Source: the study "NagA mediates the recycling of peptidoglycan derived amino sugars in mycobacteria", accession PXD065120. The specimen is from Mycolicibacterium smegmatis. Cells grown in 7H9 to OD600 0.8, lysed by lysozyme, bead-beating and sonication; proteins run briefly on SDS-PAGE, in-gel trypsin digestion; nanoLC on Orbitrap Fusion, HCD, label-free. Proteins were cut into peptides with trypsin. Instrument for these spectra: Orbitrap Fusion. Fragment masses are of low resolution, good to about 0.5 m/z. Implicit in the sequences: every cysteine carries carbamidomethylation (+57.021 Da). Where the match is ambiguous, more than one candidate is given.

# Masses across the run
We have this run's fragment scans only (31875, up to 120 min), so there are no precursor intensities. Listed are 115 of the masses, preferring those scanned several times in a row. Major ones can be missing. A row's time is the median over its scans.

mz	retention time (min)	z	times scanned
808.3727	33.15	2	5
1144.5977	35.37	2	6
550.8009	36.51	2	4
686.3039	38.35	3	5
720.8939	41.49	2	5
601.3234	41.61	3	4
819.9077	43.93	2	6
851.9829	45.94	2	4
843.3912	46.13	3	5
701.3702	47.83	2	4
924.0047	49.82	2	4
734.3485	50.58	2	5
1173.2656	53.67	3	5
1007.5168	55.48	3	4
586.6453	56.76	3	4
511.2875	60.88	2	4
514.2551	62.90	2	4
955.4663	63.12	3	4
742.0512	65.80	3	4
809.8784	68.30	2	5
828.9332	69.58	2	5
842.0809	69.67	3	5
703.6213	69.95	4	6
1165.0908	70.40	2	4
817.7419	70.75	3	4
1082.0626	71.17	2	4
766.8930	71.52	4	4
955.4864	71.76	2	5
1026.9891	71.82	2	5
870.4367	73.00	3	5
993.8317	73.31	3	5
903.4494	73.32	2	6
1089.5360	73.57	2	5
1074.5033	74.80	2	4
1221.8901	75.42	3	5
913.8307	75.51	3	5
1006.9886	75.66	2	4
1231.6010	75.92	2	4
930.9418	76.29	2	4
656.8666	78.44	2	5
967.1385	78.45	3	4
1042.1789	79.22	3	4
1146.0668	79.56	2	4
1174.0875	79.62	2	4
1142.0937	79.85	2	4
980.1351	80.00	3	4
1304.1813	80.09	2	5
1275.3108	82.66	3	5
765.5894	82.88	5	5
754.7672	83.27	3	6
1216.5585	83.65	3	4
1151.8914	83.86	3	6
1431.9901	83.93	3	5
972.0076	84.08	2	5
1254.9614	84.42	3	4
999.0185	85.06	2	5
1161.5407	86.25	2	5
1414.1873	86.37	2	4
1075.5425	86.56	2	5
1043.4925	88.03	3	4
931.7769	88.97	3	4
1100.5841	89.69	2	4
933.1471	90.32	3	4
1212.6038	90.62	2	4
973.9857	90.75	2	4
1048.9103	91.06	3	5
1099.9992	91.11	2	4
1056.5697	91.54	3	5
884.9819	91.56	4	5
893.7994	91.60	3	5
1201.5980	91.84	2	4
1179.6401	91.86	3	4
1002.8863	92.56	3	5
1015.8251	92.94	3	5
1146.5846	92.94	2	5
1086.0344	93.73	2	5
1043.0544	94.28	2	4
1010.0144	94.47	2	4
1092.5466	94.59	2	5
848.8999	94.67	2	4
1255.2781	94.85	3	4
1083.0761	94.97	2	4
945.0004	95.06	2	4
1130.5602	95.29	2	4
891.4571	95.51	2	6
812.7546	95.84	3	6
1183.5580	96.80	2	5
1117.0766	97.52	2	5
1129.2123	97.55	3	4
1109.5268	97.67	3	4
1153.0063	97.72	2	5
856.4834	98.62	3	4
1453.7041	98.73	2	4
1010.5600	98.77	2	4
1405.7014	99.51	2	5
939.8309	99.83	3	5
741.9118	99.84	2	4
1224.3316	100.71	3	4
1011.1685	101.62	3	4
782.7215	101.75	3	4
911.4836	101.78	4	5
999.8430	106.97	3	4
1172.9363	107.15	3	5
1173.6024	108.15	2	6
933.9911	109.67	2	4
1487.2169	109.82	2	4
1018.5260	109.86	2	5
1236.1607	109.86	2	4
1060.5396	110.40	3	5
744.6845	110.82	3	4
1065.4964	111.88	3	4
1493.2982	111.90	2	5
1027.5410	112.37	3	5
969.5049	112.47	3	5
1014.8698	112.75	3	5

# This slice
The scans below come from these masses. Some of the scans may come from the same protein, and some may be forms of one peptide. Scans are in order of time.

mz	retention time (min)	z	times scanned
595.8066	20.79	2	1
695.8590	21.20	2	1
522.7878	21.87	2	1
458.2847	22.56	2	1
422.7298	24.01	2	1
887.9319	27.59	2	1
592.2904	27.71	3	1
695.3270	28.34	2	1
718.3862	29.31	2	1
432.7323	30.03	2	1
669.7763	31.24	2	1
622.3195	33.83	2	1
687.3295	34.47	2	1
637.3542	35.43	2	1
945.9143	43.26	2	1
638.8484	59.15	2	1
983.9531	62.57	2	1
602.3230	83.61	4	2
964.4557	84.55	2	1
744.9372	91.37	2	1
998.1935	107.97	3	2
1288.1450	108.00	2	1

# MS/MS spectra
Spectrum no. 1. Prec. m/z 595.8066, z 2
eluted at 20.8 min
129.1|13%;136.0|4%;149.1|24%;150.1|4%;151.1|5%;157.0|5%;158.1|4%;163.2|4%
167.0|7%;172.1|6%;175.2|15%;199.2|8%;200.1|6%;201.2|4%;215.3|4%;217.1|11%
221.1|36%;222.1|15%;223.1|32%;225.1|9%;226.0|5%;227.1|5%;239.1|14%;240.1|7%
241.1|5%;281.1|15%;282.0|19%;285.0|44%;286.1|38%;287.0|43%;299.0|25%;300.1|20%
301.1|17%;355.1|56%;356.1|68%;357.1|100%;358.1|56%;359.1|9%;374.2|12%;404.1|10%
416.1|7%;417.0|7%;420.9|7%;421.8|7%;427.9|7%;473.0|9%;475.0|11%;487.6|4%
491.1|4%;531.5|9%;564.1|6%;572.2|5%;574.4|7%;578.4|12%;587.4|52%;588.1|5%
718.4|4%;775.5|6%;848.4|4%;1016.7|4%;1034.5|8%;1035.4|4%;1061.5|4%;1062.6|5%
Top candidate: none found

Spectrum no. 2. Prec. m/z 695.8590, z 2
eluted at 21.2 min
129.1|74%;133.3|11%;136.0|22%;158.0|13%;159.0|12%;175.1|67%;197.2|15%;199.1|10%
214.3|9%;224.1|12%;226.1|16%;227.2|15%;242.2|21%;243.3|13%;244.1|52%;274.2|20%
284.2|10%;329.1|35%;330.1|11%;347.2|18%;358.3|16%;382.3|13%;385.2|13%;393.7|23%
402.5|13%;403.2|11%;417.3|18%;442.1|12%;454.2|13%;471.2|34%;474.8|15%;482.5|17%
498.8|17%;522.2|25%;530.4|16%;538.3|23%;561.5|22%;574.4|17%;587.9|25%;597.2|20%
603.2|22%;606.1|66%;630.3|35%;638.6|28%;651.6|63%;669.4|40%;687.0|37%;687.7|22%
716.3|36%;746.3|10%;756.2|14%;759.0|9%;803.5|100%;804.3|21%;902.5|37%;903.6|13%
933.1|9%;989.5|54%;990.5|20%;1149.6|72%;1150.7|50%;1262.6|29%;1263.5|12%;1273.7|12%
Top candidate: KLCSVSGSTPAQR 0.99
From: Glutamate binding protein (MSMEG_2727, A0QVX3)
Annotated peaks:
175.1  y1
214.3  a2
224.1  b2-H2O
242.2  b2
385.2  b3-NH3
402.5  y8²⁺
471.2  y4 or b4-H2O
687.0  parent-H2O²⁺
716.3  y7
803.5  y8
804.3  y8 13C
902.5  y9
903.6  y9 13C
989.5  y10
990.5  y10 13C
1149.6  y11
1150.7  y11 13C
1262.6  y12
1263.5  y12 13C

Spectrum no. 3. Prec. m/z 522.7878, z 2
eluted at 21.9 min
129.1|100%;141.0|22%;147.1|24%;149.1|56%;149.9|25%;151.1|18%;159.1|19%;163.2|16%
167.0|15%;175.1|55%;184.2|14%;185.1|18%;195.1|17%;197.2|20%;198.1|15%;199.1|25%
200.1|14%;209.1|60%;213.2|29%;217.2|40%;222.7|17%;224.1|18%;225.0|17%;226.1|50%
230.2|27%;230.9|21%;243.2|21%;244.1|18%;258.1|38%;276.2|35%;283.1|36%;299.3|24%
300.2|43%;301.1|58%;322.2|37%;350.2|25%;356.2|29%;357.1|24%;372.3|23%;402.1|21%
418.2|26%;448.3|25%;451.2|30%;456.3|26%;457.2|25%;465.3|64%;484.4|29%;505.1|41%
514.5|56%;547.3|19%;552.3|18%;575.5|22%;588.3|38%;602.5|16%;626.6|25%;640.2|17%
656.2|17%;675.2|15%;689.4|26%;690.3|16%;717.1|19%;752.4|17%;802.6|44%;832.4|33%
Top candidate: NKINDAIEK 0.99
From: Glutamate binding protein (MSMEG_2727, A0QVX3)
Annotated peaks:
129.1  y1-H2O
147.1  y1
226.1  b2-NH3
230.9  y4²⁺
243.2  b2
276.2  y2
356.2  b3
656.2  b6
689.4  y6
752.4  b7-NH3
802.6  y7

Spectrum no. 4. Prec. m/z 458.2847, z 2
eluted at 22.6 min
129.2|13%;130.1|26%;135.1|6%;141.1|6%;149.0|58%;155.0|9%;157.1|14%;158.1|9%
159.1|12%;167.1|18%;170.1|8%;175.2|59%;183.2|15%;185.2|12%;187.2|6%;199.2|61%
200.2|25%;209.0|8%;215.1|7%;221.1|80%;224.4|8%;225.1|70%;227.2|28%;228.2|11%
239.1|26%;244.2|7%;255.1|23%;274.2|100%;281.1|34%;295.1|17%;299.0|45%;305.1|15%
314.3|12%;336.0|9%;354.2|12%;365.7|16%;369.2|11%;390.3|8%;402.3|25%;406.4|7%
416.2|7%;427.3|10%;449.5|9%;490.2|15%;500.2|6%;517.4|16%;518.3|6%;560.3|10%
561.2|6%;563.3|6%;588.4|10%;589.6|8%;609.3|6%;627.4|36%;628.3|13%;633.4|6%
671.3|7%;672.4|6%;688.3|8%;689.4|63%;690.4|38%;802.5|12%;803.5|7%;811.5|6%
Top candidate: IITADVKR 0.98
From: Glyoxalase/bleomycin resistance protein/dioxygenase (MSMEI_5080, I7GEY9)
Annotated peaks:
157.1  y1-H2O
175.2  y1
199.2  a2
227.2  b2
402.3  y3
449.5  parent-H2O²⁺
500.2  y4-NH3
517.4  y4
518.3  y4 13C
588.4  y5
671.3  y6-H2O
689.4  y6
802.5  y7
803.5  y7 13C

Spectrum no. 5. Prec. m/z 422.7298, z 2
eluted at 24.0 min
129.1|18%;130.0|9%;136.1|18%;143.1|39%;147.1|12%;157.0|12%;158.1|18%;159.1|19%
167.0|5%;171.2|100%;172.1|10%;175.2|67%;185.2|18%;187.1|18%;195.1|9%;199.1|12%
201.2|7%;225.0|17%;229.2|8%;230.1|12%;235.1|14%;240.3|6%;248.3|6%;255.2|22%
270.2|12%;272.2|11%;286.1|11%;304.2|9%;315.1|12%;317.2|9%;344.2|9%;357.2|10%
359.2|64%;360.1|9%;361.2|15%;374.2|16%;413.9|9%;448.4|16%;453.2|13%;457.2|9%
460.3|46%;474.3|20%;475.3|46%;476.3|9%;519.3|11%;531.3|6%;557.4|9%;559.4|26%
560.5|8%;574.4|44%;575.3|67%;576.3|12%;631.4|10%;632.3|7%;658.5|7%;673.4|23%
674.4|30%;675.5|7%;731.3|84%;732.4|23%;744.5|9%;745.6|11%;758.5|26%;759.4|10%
Top candidate: IGVTDSPR 0.99
From: ATP-binding protein (MSMEG_1934, A0QTR2)
Annotated peaks:
143.1  a2
171.2  b2
175.2  y1
255.2  y2-NH3
270.2  b3
272.2  y2
359.2  y3
360.1  y3 13C
413.9  parent-H2O²⁺
457.2  y4-NH3
474.3  y4
575.3  y5
576.3  y5 13C
674.4  y6
675.5  y6 13C
731.3  y7
732.4  y7 13C

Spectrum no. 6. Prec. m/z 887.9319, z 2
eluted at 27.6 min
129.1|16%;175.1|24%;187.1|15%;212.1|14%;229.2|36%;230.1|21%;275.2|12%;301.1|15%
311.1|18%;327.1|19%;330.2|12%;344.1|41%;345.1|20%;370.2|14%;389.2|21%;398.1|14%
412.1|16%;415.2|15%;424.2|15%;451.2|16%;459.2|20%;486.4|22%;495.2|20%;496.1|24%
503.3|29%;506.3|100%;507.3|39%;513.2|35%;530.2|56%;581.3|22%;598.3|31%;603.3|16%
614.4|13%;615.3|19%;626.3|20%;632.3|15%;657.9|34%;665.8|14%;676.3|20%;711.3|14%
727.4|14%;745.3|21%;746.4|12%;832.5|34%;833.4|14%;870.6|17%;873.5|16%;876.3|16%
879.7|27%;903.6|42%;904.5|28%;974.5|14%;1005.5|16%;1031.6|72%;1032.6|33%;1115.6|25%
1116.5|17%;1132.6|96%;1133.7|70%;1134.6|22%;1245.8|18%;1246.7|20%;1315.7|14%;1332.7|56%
Top candidate: ADNNDITGAASLENNKK 0.99
From: Glutamate binding protein (MSMEG_2727, A0QVX3)
Annotated peaks:
129.1  y1-H2O
187.1  b2
275.2  y2
301.1  b3
389.2  y3
398.1  b4-NH3
415.2  b4
486.4  y4-NH3
503.3  y4
513.2  b5-NH3
530.2  b5
614.4  y5-H2O or y12-H2O²⁺
615.3  a6
626.3  b6-NH3
632.3  y5
727.4  b7-NH3 or y6-H2O
832.5  y7
833.4  y7 13C
903.6  y8
904.5  y8 13C
974.5  y9
1031.6  y10
1032.6  y10 13C
1115.6  y11-NH3 or a12
1132.6  y11
1133.7  y11 13C
1245.8  y12

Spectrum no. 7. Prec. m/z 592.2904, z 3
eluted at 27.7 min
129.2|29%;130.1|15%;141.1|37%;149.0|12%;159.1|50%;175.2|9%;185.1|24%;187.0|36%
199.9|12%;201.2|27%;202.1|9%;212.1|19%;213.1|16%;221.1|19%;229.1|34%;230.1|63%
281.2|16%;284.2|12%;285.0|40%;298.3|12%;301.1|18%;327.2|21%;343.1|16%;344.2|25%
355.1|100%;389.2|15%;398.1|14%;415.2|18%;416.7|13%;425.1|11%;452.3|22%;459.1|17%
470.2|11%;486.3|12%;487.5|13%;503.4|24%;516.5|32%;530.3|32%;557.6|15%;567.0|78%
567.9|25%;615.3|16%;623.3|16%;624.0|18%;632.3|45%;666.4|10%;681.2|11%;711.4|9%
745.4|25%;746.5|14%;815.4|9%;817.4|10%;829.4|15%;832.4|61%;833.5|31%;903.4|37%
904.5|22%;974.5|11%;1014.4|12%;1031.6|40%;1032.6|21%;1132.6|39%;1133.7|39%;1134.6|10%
The same neutral mass as scan 6, in a different charge state and at about the same time. The peaks in common include that scan's y3, y4, y5, y7, y8, y9, y10 and y11.
Top candidate: ADNNDITGAASLENNKK 0.99
From: Glutamate binding protein (MSMEG_2727, A0QVX3)
Annotated peaks:
159.1  a2
187.0  b2
301.1  b3
389.2  y3
398.1  b4-NH3
415.2  b4
452.3  y8²⁺
486.3  y4-NH3
503.4  y4
516.5  y10²⁺
530.3  b5 or y15³⁺
567.0  y11²⁺
615.3  y5-NH3 or a6
623.3  y12²⁺
632.3  y5
681.2  y13²⁺
745.4  y6
746.5  y6 13C
832.4  y7
833.5  y7 13C
903.4  y8
904.5  y8 13C
974.5  y9
1031.6  y10
1032.6  y10 13C
1132.6  y11

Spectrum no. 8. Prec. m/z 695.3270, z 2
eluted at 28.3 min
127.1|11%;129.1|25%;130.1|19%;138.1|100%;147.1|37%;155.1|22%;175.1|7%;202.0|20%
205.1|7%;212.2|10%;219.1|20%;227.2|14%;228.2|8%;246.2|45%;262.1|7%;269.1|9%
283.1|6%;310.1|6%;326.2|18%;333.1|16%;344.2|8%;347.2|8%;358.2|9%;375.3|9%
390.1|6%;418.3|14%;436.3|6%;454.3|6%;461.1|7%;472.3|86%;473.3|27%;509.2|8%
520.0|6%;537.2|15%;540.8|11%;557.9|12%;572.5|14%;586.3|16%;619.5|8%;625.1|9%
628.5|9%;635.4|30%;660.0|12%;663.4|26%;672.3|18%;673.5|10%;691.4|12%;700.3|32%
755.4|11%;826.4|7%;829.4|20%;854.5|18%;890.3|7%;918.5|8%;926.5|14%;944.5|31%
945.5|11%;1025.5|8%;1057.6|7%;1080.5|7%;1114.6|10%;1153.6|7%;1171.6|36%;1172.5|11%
Top candidate: AM[Oxidation]GGIDGHYPEVK 0.99
From: SnoaL-like domain-containing protein (MSMEI_2373, I7G6J1)
Annotated peaks:
129.1  y1-H2O
147.1  y1
219.1  b2
246.2  y2
333.1  b4
358.2  y3-NH3
375.3  y3
418.3  a5
454.3  y4-H2O
472.3  y4
473.3  y4 13C
557.9  y10²⁺
586.3  y11²⁺
635.4  y5
660.0  y12²⁺
755.4  b8
829.4  y7
890.3  a9
918.5  b9
926.5  y8-H2O
944.5  y8
945.5  y8 13C
1057.6  y9
1114.6  y10
1153.6  y11-H2O
1171.6  y11
1172.5  y11 13C

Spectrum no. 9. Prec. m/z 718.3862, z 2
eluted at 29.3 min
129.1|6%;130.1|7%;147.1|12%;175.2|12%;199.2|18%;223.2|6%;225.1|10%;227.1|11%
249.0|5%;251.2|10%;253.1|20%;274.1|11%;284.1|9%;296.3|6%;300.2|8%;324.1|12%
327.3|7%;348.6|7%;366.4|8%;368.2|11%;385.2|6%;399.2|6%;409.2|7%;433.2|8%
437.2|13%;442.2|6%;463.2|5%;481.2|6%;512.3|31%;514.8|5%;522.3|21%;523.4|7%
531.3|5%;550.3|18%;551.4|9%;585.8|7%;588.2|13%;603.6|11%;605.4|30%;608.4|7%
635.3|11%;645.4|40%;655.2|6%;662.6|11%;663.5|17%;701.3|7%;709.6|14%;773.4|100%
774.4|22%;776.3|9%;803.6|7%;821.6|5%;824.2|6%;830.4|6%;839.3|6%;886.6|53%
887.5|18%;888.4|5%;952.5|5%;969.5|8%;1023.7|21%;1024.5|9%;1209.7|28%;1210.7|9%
Top candidate: IIGEHLGAGPSGATR 0.99
From: ABC transporter, permease (MSMEI_4446, I7FHR6)
Annotated peaks:
175.2  y1
199.2  a2
227.1  b2
284.1  b3
385.2  a4
512.3  y11²⁺
550.3  b5
605.4  y13²⁺
635.3  a6
645.4  y7
663.5  b6
709.6  parent-H2O²⁺
773.4  y9
774.4  y9 13C
886.6  y10
887.5  y10 13C
1023.7  y11
1024.5  y11 13C
1209.7  y13
1210.7  y13 13C

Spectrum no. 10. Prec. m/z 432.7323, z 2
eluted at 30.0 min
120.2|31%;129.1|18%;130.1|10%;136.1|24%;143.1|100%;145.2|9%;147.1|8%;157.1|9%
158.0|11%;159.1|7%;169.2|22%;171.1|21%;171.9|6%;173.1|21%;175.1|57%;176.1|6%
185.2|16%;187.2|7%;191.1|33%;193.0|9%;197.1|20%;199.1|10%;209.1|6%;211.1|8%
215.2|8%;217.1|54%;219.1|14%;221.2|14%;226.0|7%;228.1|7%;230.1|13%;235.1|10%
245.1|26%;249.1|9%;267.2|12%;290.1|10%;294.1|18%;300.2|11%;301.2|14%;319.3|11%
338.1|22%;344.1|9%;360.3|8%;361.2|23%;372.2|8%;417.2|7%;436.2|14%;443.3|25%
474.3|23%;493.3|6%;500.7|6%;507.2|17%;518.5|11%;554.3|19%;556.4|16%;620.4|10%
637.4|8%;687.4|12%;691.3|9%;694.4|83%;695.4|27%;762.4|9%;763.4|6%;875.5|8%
Top candidate: AVGYLADR 0.99
From: Acyl-CoA dehydrogenase (fadE9, I7G5S1)
Annotated peaks:
136.1  imm(Y)
143.1  a2
157.1  y1-H2O
171.1  b2
175.1  y1
228.1  b3
290.1  y2
319.3  y5²⁺
344.1  y3-NH3
361.2  y3
474.3  y4
637.4  y5
694.4  y6
695.4  y6 13C

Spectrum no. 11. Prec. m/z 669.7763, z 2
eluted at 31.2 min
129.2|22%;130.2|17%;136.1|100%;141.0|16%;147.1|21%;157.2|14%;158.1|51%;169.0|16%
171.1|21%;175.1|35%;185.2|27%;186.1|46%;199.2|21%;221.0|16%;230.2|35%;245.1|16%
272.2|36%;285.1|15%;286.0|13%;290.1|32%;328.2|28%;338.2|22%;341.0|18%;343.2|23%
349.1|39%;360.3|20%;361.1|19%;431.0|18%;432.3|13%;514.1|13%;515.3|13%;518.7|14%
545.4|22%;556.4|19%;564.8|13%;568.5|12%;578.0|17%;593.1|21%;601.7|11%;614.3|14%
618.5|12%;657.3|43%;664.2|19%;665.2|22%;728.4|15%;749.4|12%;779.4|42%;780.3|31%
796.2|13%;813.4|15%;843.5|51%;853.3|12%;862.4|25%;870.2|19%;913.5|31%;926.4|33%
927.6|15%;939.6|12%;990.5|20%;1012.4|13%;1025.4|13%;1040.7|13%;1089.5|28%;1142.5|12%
Top candidate: NAYM[Oxidation]DATM[Oxidation]AYR 0.99
From: Formamidase (MSMEI_5190, I7GF71)
Annotated peaks:
136.1  imm(Y)
157.2  y1-H2O
158.1  a2
169.0  b2-NH3
175.1  y1
186.1  b2
338.2  y2
349.1  b3
556.4  y4
593.1  b5-H2O
657.3  y5
664.2  b6-H2O
665.2  b6-NH3
728.4  y6
843.5  y7
990.5  y8

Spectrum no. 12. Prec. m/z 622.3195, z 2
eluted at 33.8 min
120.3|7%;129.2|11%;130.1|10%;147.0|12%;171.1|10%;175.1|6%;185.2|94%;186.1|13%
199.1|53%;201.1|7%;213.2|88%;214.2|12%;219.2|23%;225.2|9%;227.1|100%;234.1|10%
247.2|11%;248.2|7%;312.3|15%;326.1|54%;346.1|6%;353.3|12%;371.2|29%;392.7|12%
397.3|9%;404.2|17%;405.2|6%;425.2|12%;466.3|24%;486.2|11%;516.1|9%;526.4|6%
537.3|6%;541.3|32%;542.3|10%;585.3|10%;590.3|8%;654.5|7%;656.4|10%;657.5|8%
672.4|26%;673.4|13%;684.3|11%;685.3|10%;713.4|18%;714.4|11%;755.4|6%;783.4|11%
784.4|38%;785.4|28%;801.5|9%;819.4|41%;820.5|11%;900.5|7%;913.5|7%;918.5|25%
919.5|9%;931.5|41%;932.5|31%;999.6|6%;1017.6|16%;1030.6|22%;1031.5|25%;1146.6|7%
Top candidate: PEVVFSVDHSK 0.99
From: Formamidase (MSMEI_5190, I7GF71)
Annotated peaks:
120.3  imm(F)
129.2  y1-H2O
147.0  y1
199.1  a2
227.1  b2
234.1  y2
326.1  b3
353.3  y3-H2O
371.2  y3
397.3  a4
425.2  b4
486.2  y4
585.3  y5
654.5  y6-H2O
672.4  y6
673.4  y6 13C
819.4  y7
820.5  y7 13C
900.5  y8-H2O
918.5  y8
919.5  y8 13C
999.6  y9-H2O
1017.6  y9
1146.6  y10

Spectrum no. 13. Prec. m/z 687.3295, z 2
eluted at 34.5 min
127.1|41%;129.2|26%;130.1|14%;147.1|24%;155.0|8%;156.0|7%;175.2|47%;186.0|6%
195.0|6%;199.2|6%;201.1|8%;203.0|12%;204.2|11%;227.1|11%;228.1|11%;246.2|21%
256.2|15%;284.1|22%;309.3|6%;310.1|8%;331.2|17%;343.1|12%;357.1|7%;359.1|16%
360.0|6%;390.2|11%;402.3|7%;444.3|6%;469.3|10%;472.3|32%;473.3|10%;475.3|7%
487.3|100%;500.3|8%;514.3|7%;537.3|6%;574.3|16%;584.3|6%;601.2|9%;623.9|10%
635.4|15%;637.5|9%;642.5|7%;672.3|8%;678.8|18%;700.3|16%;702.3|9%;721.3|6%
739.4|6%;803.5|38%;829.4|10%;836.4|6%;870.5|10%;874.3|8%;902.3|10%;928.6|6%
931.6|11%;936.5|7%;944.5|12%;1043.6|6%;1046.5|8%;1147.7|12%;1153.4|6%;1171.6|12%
Against scan 8, this peptide measures about 15.99 Da lighter. Recurring here: scan 8's y1, y2, y4, y5, y7, y8 and y11. Moved by the same mass: scan 8's b2 to 203.0, b8 to 739.4, b9 to 902.3.
Top candidate: AMGGIDGHYPEVK 0.99
From: SnoaL-like domain-containing protein (MSMEI_2373, I7G6J1)
Annotated peaks:
129.2  y1-H2O
147.1  y1
175.2  a2
203.0  b2
228.1  y2-H2O
246.2  y2
357.1  y3-H2O
402.3  a5
472.3  y4
473.3  y4 13C
574.3  a7
584.3  b7-H2O
635.4  y5
721.3  b8-H2O
739.4  b8
829.4  y7
902.3  b9
944.5  y8
1171.6  y11

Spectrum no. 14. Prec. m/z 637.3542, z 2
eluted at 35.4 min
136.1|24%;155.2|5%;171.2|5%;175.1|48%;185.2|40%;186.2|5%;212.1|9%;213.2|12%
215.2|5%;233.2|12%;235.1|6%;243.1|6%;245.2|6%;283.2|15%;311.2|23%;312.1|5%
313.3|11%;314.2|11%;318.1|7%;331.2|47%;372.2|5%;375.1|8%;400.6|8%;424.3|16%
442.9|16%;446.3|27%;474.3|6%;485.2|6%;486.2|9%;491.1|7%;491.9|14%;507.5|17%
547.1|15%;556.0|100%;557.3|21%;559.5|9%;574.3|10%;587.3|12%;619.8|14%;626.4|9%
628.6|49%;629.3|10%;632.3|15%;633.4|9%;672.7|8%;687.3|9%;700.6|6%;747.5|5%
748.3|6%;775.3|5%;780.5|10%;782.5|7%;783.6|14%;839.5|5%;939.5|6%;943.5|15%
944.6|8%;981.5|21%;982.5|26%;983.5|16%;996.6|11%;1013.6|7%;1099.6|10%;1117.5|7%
Top candidate: YPGGVLIAGDRR 0.99
From: Proteasome subunit beta (prcB, A0QZ47)
Annotated peaks:
175.1  y1
233.2  a2
243.1  b2-H2O
313.3  y2-H2O
318.1  b3
331.2  y2
375.1  b4
446.3  y3
474.3  b5
485.2  y4-H2O
486.2  y4-NH3
507.5  y10²⁺
556.0  y11²⁺
574.3  y5
587.3  b6
628.6  parent-H2O²⁺
687.3  y6
700.6  b7
782.5  y7-H2O
939.5  y9-NH3
943.5  b10
944.6  b10 13C
1013.6  y10
1099.6  b11

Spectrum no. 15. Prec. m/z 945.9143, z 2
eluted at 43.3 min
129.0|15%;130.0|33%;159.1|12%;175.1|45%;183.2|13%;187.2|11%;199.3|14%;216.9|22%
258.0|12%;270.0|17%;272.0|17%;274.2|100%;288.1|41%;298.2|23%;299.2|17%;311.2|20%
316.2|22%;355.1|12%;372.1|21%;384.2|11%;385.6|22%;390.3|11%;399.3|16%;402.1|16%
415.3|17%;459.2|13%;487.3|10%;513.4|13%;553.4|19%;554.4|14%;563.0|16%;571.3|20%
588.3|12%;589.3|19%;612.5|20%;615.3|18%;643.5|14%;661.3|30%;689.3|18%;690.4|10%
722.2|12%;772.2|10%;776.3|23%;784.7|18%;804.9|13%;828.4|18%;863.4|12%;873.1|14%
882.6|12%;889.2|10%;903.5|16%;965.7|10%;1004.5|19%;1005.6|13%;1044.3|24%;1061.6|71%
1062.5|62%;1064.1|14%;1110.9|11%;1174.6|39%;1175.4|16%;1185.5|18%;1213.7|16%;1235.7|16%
Top candidate: EWTDGQIGNNDSANDVR 0.99
From: Formamidase (MSMEI_5190, I7GF71)
Annotated peaks:
159.1  imm(W)
175.1  y1
274.2  y2
288.1  a2
298.2  b2-H2O
316.2  b2
589.3  b5
661.3  y6
689.3  a6
776.3  y7
1004.5  y9
1005.6  y9 13C
1061.6  y10
1174.6  y11
1175.4  y11 13C

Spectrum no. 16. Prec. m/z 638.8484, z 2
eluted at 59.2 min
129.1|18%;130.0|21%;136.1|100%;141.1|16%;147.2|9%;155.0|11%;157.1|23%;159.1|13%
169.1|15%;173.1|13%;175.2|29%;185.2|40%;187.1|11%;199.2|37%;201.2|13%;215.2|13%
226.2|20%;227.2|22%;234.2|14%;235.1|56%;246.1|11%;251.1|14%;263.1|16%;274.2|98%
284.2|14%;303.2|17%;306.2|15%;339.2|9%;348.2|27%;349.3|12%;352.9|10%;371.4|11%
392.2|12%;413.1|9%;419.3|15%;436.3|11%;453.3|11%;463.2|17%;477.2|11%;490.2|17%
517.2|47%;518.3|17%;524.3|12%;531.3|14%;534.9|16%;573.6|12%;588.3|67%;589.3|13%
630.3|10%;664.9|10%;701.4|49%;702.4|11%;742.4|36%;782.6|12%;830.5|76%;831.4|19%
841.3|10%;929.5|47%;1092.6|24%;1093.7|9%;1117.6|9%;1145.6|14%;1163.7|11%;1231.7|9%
Top candidate: IAYVEIGAADVR 0.99
From: ATP-binding protein (MSMEG_1934, A0QTR2)
Annotated peaks:
136.1  imm(Y)
157.1  a2 or y1-H2O
175.2  y1
185.2  b2
274.2  y2
348.2  b3
419.3  a4
531.3  y5
588.3  y6
589.3  y6 13C
701.4  y7
702.4  y7 13C
830.5  y8
831.4  y8 13C
929.5  y9
1092.6  y10
1093.7  y10 13C
1163.7  y11

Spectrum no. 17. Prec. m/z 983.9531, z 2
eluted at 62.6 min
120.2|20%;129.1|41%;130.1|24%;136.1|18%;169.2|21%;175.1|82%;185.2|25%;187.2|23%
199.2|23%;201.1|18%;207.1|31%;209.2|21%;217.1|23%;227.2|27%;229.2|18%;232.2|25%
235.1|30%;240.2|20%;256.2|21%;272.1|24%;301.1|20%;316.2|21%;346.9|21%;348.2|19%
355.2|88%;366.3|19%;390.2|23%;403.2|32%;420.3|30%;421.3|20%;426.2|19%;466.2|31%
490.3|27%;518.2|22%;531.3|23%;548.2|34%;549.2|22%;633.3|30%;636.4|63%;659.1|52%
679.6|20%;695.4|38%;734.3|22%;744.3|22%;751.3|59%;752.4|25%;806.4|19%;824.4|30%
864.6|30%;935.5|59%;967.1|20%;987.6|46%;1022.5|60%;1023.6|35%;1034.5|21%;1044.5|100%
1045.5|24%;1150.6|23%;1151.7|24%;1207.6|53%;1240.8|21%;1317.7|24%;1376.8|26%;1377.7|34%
Top candidate: FSLDAGPEQSAIDSESSAR 0.99
From: RNA polymerase sigma-70 factor (MSMEG_1599, A0QSU0)
Annotated peaks:
175.1  y1
207.1  a2
217.1  b2-H2O
229.2  y2-NH3
235.1  b2
316.2  y3-NH3
403.2  y4-NH3
420.3  y4
531.3  y5-H2O
636.4  y6
734.3  y7-NH3
751.3  y7
752.4  y7 13C
864.6  y8
935.5  y9
1022.5  y10
1023.6  y10 13C
1150.6  y11
1376.8  y13

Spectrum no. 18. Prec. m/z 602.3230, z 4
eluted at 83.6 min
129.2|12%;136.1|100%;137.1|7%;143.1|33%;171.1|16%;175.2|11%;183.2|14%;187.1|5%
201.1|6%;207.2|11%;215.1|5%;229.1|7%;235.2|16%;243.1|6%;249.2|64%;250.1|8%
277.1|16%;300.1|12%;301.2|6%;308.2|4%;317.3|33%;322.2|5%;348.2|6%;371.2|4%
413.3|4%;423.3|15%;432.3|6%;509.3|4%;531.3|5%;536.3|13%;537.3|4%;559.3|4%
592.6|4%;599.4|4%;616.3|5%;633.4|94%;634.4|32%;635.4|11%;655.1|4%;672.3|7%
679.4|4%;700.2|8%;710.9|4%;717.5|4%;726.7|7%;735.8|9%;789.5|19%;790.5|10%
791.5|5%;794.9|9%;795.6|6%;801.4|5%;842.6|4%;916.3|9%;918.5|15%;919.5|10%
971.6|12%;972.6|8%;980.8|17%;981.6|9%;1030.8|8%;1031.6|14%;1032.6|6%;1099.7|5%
Top candidate: LYAVELEHYEKLEGVPLTFR 0.99
From: Proteasome subunit beta (prcB, A0QZ47)
Annotated peaks:
136.1  imm(Y)
175.2  y1
249.2  a2
277.1  b2
317.3  y5²⁺
322.2  y2
348.2  b3
423.3  y3
536.3  y4
537.3  y4 13C
616.3  y5-NH3
633.4  y5
634.4  y5 13C
679.4  b11-H2O²⁺
717.5  y12-H2O²⁺
726.7  y12²⁺
735.8  b12-H2O²⁺
789.5  y7
790.5  y7 13C
794.9  y13²⁺
916.3  y15²⁺
918.5  y8
919.5  y8 13C
971.6  y16-H2O²⁺
980.8  y16²⁺
1031.6  y9
1032.6  y9 13C

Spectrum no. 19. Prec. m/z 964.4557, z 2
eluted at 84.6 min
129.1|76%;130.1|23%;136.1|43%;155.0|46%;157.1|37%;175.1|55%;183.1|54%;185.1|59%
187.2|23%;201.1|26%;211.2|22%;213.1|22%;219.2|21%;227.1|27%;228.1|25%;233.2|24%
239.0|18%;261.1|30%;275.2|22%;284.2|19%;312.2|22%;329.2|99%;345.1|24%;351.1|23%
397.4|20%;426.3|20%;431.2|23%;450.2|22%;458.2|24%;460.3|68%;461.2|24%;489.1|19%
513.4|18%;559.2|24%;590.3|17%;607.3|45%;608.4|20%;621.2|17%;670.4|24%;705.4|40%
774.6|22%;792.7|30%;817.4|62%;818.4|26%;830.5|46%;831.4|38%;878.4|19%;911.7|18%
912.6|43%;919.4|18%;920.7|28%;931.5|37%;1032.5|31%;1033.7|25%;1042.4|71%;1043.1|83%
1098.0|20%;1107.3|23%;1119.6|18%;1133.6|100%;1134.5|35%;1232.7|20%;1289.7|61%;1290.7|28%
Top candidate: GGMETYGVTTNPIFMPGR 0.99
From: Formamidase (MSMEI_5190, I7GF71)
Annotated peaks:
136.1  imm(Y)
157.1  y1-H2O
175.1  y1
312.2  y3-NH3
329.2  y3
458.2  b5-H2O
460.3  y4
461.2  y4 13C
590.3  y5-NH3
607.3  y5
608.4  y5 13C
621.2  b6-H2O
817.4  y7
818.4  y7 13C
878.4  b9-H2O
931.5  y8
1032.5  y9
1033.7  y9 13C
1133.6  y10
1134.5  y10 13C
1232.7  y11
1289.7  y12
1290.7  y12 13C

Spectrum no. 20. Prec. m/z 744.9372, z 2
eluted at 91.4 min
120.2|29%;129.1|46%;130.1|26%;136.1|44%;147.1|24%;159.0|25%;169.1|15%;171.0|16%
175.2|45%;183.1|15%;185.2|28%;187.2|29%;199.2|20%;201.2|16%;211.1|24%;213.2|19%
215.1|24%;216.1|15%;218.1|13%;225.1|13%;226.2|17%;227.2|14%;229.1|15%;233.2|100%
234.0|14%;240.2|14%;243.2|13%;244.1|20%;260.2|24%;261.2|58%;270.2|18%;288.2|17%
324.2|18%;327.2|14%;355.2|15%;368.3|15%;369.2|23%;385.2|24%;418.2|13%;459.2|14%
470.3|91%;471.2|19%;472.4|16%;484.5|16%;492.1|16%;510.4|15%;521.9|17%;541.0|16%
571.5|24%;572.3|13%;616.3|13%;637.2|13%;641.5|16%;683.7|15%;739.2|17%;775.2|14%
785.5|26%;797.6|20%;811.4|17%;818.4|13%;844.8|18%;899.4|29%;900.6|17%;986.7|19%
Top candidate: LFLESNTLTPILK 0.99
From: Transcriptional regulator, MarR family protein (MSMEG_0448, A0QPM3)
Annotated peaks:
129.1  y1-H2O
147.1  y1
233.2  a2
243.2  b2-H2O or y2-NH3
260.2  y2
261.2  b2
470.3  y4
471.2  y4 13C
571.5  y5
785.5  y7
899.4  y8
900.6  y8 13C
986.7  y9

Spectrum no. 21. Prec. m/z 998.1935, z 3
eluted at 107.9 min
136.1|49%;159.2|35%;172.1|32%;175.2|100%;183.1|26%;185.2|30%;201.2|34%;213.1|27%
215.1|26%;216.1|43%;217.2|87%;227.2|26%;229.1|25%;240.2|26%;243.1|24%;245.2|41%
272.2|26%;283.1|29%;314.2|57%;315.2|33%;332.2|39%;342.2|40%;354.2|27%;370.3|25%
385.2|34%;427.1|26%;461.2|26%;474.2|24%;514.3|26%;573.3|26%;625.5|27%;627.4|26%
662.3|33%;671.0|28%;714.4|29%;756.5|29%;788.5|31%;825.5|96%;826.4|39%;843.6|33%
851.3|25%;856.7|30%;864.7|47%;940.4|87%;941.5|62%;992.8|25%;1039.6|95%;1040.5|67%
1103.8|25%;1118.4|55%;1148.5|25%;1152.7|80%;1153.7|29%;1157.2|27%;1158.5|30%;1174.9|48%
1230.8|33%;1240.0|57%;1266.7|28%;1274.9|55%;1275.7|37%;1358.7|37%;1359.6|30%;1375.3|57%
Top candidate: MLSLAEISDRLEIQQLLVDYSTAIDR 0.99
From: SnoaL-like domain-containing protein (MSMEI_2373, I7G6J1)
Annotated peaks:
136.1  imm(Y)
175.2  y1
217.2  a2
227.2  b2-H2O
245.2  b2
272.2  y2-H2O
314.2  b3-H2O
332.2  b3
474.2  y4
627.4  b6-H2O
662.3  y6
825.5  y7
826.4  y7 13C
864.7  b15²⁺
940.4  y8
941.5  y8 13C
1039.6  y9
1040.5  y9 13C
1118.4  y19²⁺
1152.7  y10
1153.7  y10 13C
1157.2  b20-H2O²⁺
1174.9  y20²⁺
1274.9  y22²⁺
1358.7  b12
1359.6  b12 13C

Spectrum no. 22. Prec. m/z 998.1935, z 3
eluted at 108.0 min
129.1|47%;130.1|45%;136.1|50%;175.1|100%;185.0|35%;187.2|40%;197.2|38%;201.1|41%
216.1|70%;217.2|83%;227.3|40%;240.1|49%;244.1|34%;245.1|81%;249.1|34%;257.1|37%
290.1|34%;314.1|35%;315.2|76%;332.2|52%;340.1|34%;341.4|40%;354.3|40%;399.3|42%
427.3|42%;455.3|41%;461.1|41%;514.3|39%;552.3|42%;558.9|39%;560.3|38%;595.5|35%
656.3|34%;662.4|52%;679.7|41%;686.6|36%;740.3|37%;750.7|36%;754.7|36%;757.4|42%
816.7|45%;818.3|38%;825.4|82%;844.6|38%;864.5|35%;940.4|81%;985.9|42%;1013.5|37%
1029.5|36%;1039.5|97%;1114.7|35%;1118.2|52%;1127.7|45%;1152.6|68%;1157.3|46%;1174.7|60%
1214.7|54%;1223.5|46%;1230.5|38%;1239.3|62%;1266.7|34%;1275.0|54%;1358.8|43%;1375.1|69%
Same precursor as scan 21 and at about the same time. Recurring here: that scan's y6, y7, y8, y9, y10, y19²⁺, y20²⁺ and y22²⁺.
Top candidate: MLSLAEISDRLEIQQLLVDYSTAIDR 0.99
From: SnoaL-like domain-containing protein (MSMEI_2373, I7G6J1)
Annotated peaks:
136.1  imm(Y)
175.1  y1
217.2  a2
245.1  b2
290.1  y2
332.2  b3
558.9  b10²⁺
662.4  y6
818.3  y14²⁺
825.4  y7
864.5  b15²⁺
940.4  y8
1039.5  y9
1118.2  y19²⁺
1152.6  y10
1174.7  y20²⁺
1239.3  y21²⁺
1275.0  y22²⁺
1358.8  b12
1375.1  y24²⁺

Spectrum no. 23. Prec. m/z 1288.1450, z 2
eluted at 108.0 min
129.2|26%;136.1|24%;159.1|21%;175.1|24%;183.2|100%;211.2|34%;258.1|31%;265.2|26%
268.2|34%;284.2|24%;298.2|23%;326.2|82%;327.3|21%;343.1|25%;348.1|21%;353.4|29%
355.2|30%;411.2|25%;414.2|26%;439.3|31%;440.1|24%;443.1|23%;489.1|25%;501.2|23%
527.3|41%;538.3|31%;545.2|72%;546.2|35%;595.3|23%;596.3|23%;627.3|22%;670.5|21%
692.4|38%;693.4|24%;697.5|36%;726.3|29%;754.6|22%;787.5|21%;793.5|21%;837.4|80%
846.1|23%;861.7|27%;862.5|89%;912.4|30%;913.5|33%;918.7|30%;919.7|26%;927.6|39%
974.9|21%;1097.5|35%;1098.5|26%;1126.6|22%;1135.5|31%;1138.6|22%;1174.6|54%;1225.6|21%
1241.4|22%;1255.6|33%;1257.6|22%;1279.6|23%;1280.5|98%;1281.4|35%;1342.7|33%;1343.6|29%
Top candidate: RLDRDHPLWQCWVADGLPANR 0.75 / other 0.25
Annotated peaks:
129.2  a1
159.1  imm(W)
175.1  y1
439.3  y4-H2O
627.3  y6
793.5  b6
912.4  y9

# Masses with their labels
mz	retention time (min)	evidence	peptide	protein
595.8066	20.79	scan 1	not assigned	-
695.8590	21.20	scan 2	KLCSVSGSTPAQR	Glutamate binding protein (A0QVX3)
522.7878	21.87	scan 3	NKINDAIEK	Glutamate binding protein (A0QVX3)
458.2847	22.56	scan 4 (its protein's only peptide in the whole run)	IITADVKR	Glyoxalase/bleomycin resistance protein/dioxygenase (I7GEY9) (rests on one peptide)
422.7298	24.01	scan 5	IGVTDSPR	ATP-binding protein (A0QTR2)
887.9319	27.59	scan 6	ADNNDITGAASLENNKK	Glutamate binding protein (A0QVX3)
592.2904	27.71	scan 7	ADNNDITGAASLENNKK	Glutamate binding protein (A0QVX3)
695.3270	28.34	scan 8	AM[Oxidation]GGIDGHYPEVK	SnoaL-like domain-containing protein (I7G6J1)
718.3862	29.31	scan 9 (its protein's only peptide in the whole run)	IIGEHLGAGPSGATR	ABC transporter, permease (I7FHR6) (rests on one peptide)
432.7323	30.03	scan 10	AVGYLADR	fadE9
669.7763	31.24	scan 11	NAYM[Oxidation]DATM[Oxidation]AYR	Formamidase (I7GF71)
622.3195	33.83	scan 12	PEVVFSVDHSK	Formamidase (I7GF71)
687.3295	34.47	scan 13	AMGGIDGHYPEVK	SnoaL-like domain-containing protein (I7G6J1)
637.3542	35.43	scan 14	YPGGVLIAGDRR	prcB
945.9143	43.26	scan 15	EWTDGQIGNNDSANDVR	Formamidase (I7GF71)
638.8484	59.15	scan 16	IAYVEIGAADVR	ATP-binding protein (A0QTR2)
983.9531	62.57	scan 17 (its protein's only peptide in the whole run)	FSLDAGPEQSAIDSESSAR	RNA polymerase sigma-70 factor (A0QSU0) (rests on one peptide)
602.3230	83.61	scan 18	LYAVELEHYEKLEGVPLTFR	prcB
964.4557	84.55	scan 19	GGMETYGVTTNPIFMPGR	Formamidase (I7GF71)
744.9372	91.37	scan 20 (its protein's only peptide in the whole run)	LFLESNTLTPILK	Transcriptional regulator, MarR family protein (A0QPM3) (rests on one peptide)
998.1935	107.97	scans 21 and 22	MLSLAEISDRLEIQQLLVDYSTAIDR	SnoaL-like domain-containing protein (I7G6J1)
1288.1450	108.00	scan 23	RLDRDHPLWQCWVADGLPANR (uncertain)	-

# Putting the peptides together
- Scans 2, 3, 6 and 7: 3 peptides of Glutamate binding protein (MSMEG_2727, A0QVX3). These scans cover residues 132-160 and 234-242 of its 273 residues.
- Scans 5 and 16: 2 peptides of ATP-binding protein (MSMEG_1934, A0QTR2). These scans cover residues 5-12 and 57-68 of its 79 residues.
- Scans 8, 13, 21 and 22: 2 peptides of SnoaL-like domain-containing protein (MSMEI_2373, I7G6J1). These scans cover residues 6-31 and 51-63 of its 149 residues.
- Scans 11, 12, 15 and 19: 4 peptides of Formamidase (MSMEI_5190, I7GF71). These scans cover residues 2-12, 47-63, 289-306 and 329-339 of its 415 residues.
- Scans 14 and 18: 2 peptides of Proteasome subunit beta (prcB, A0QZ47). These scans cover residues 70-81 and 120-139 of its 303 residues.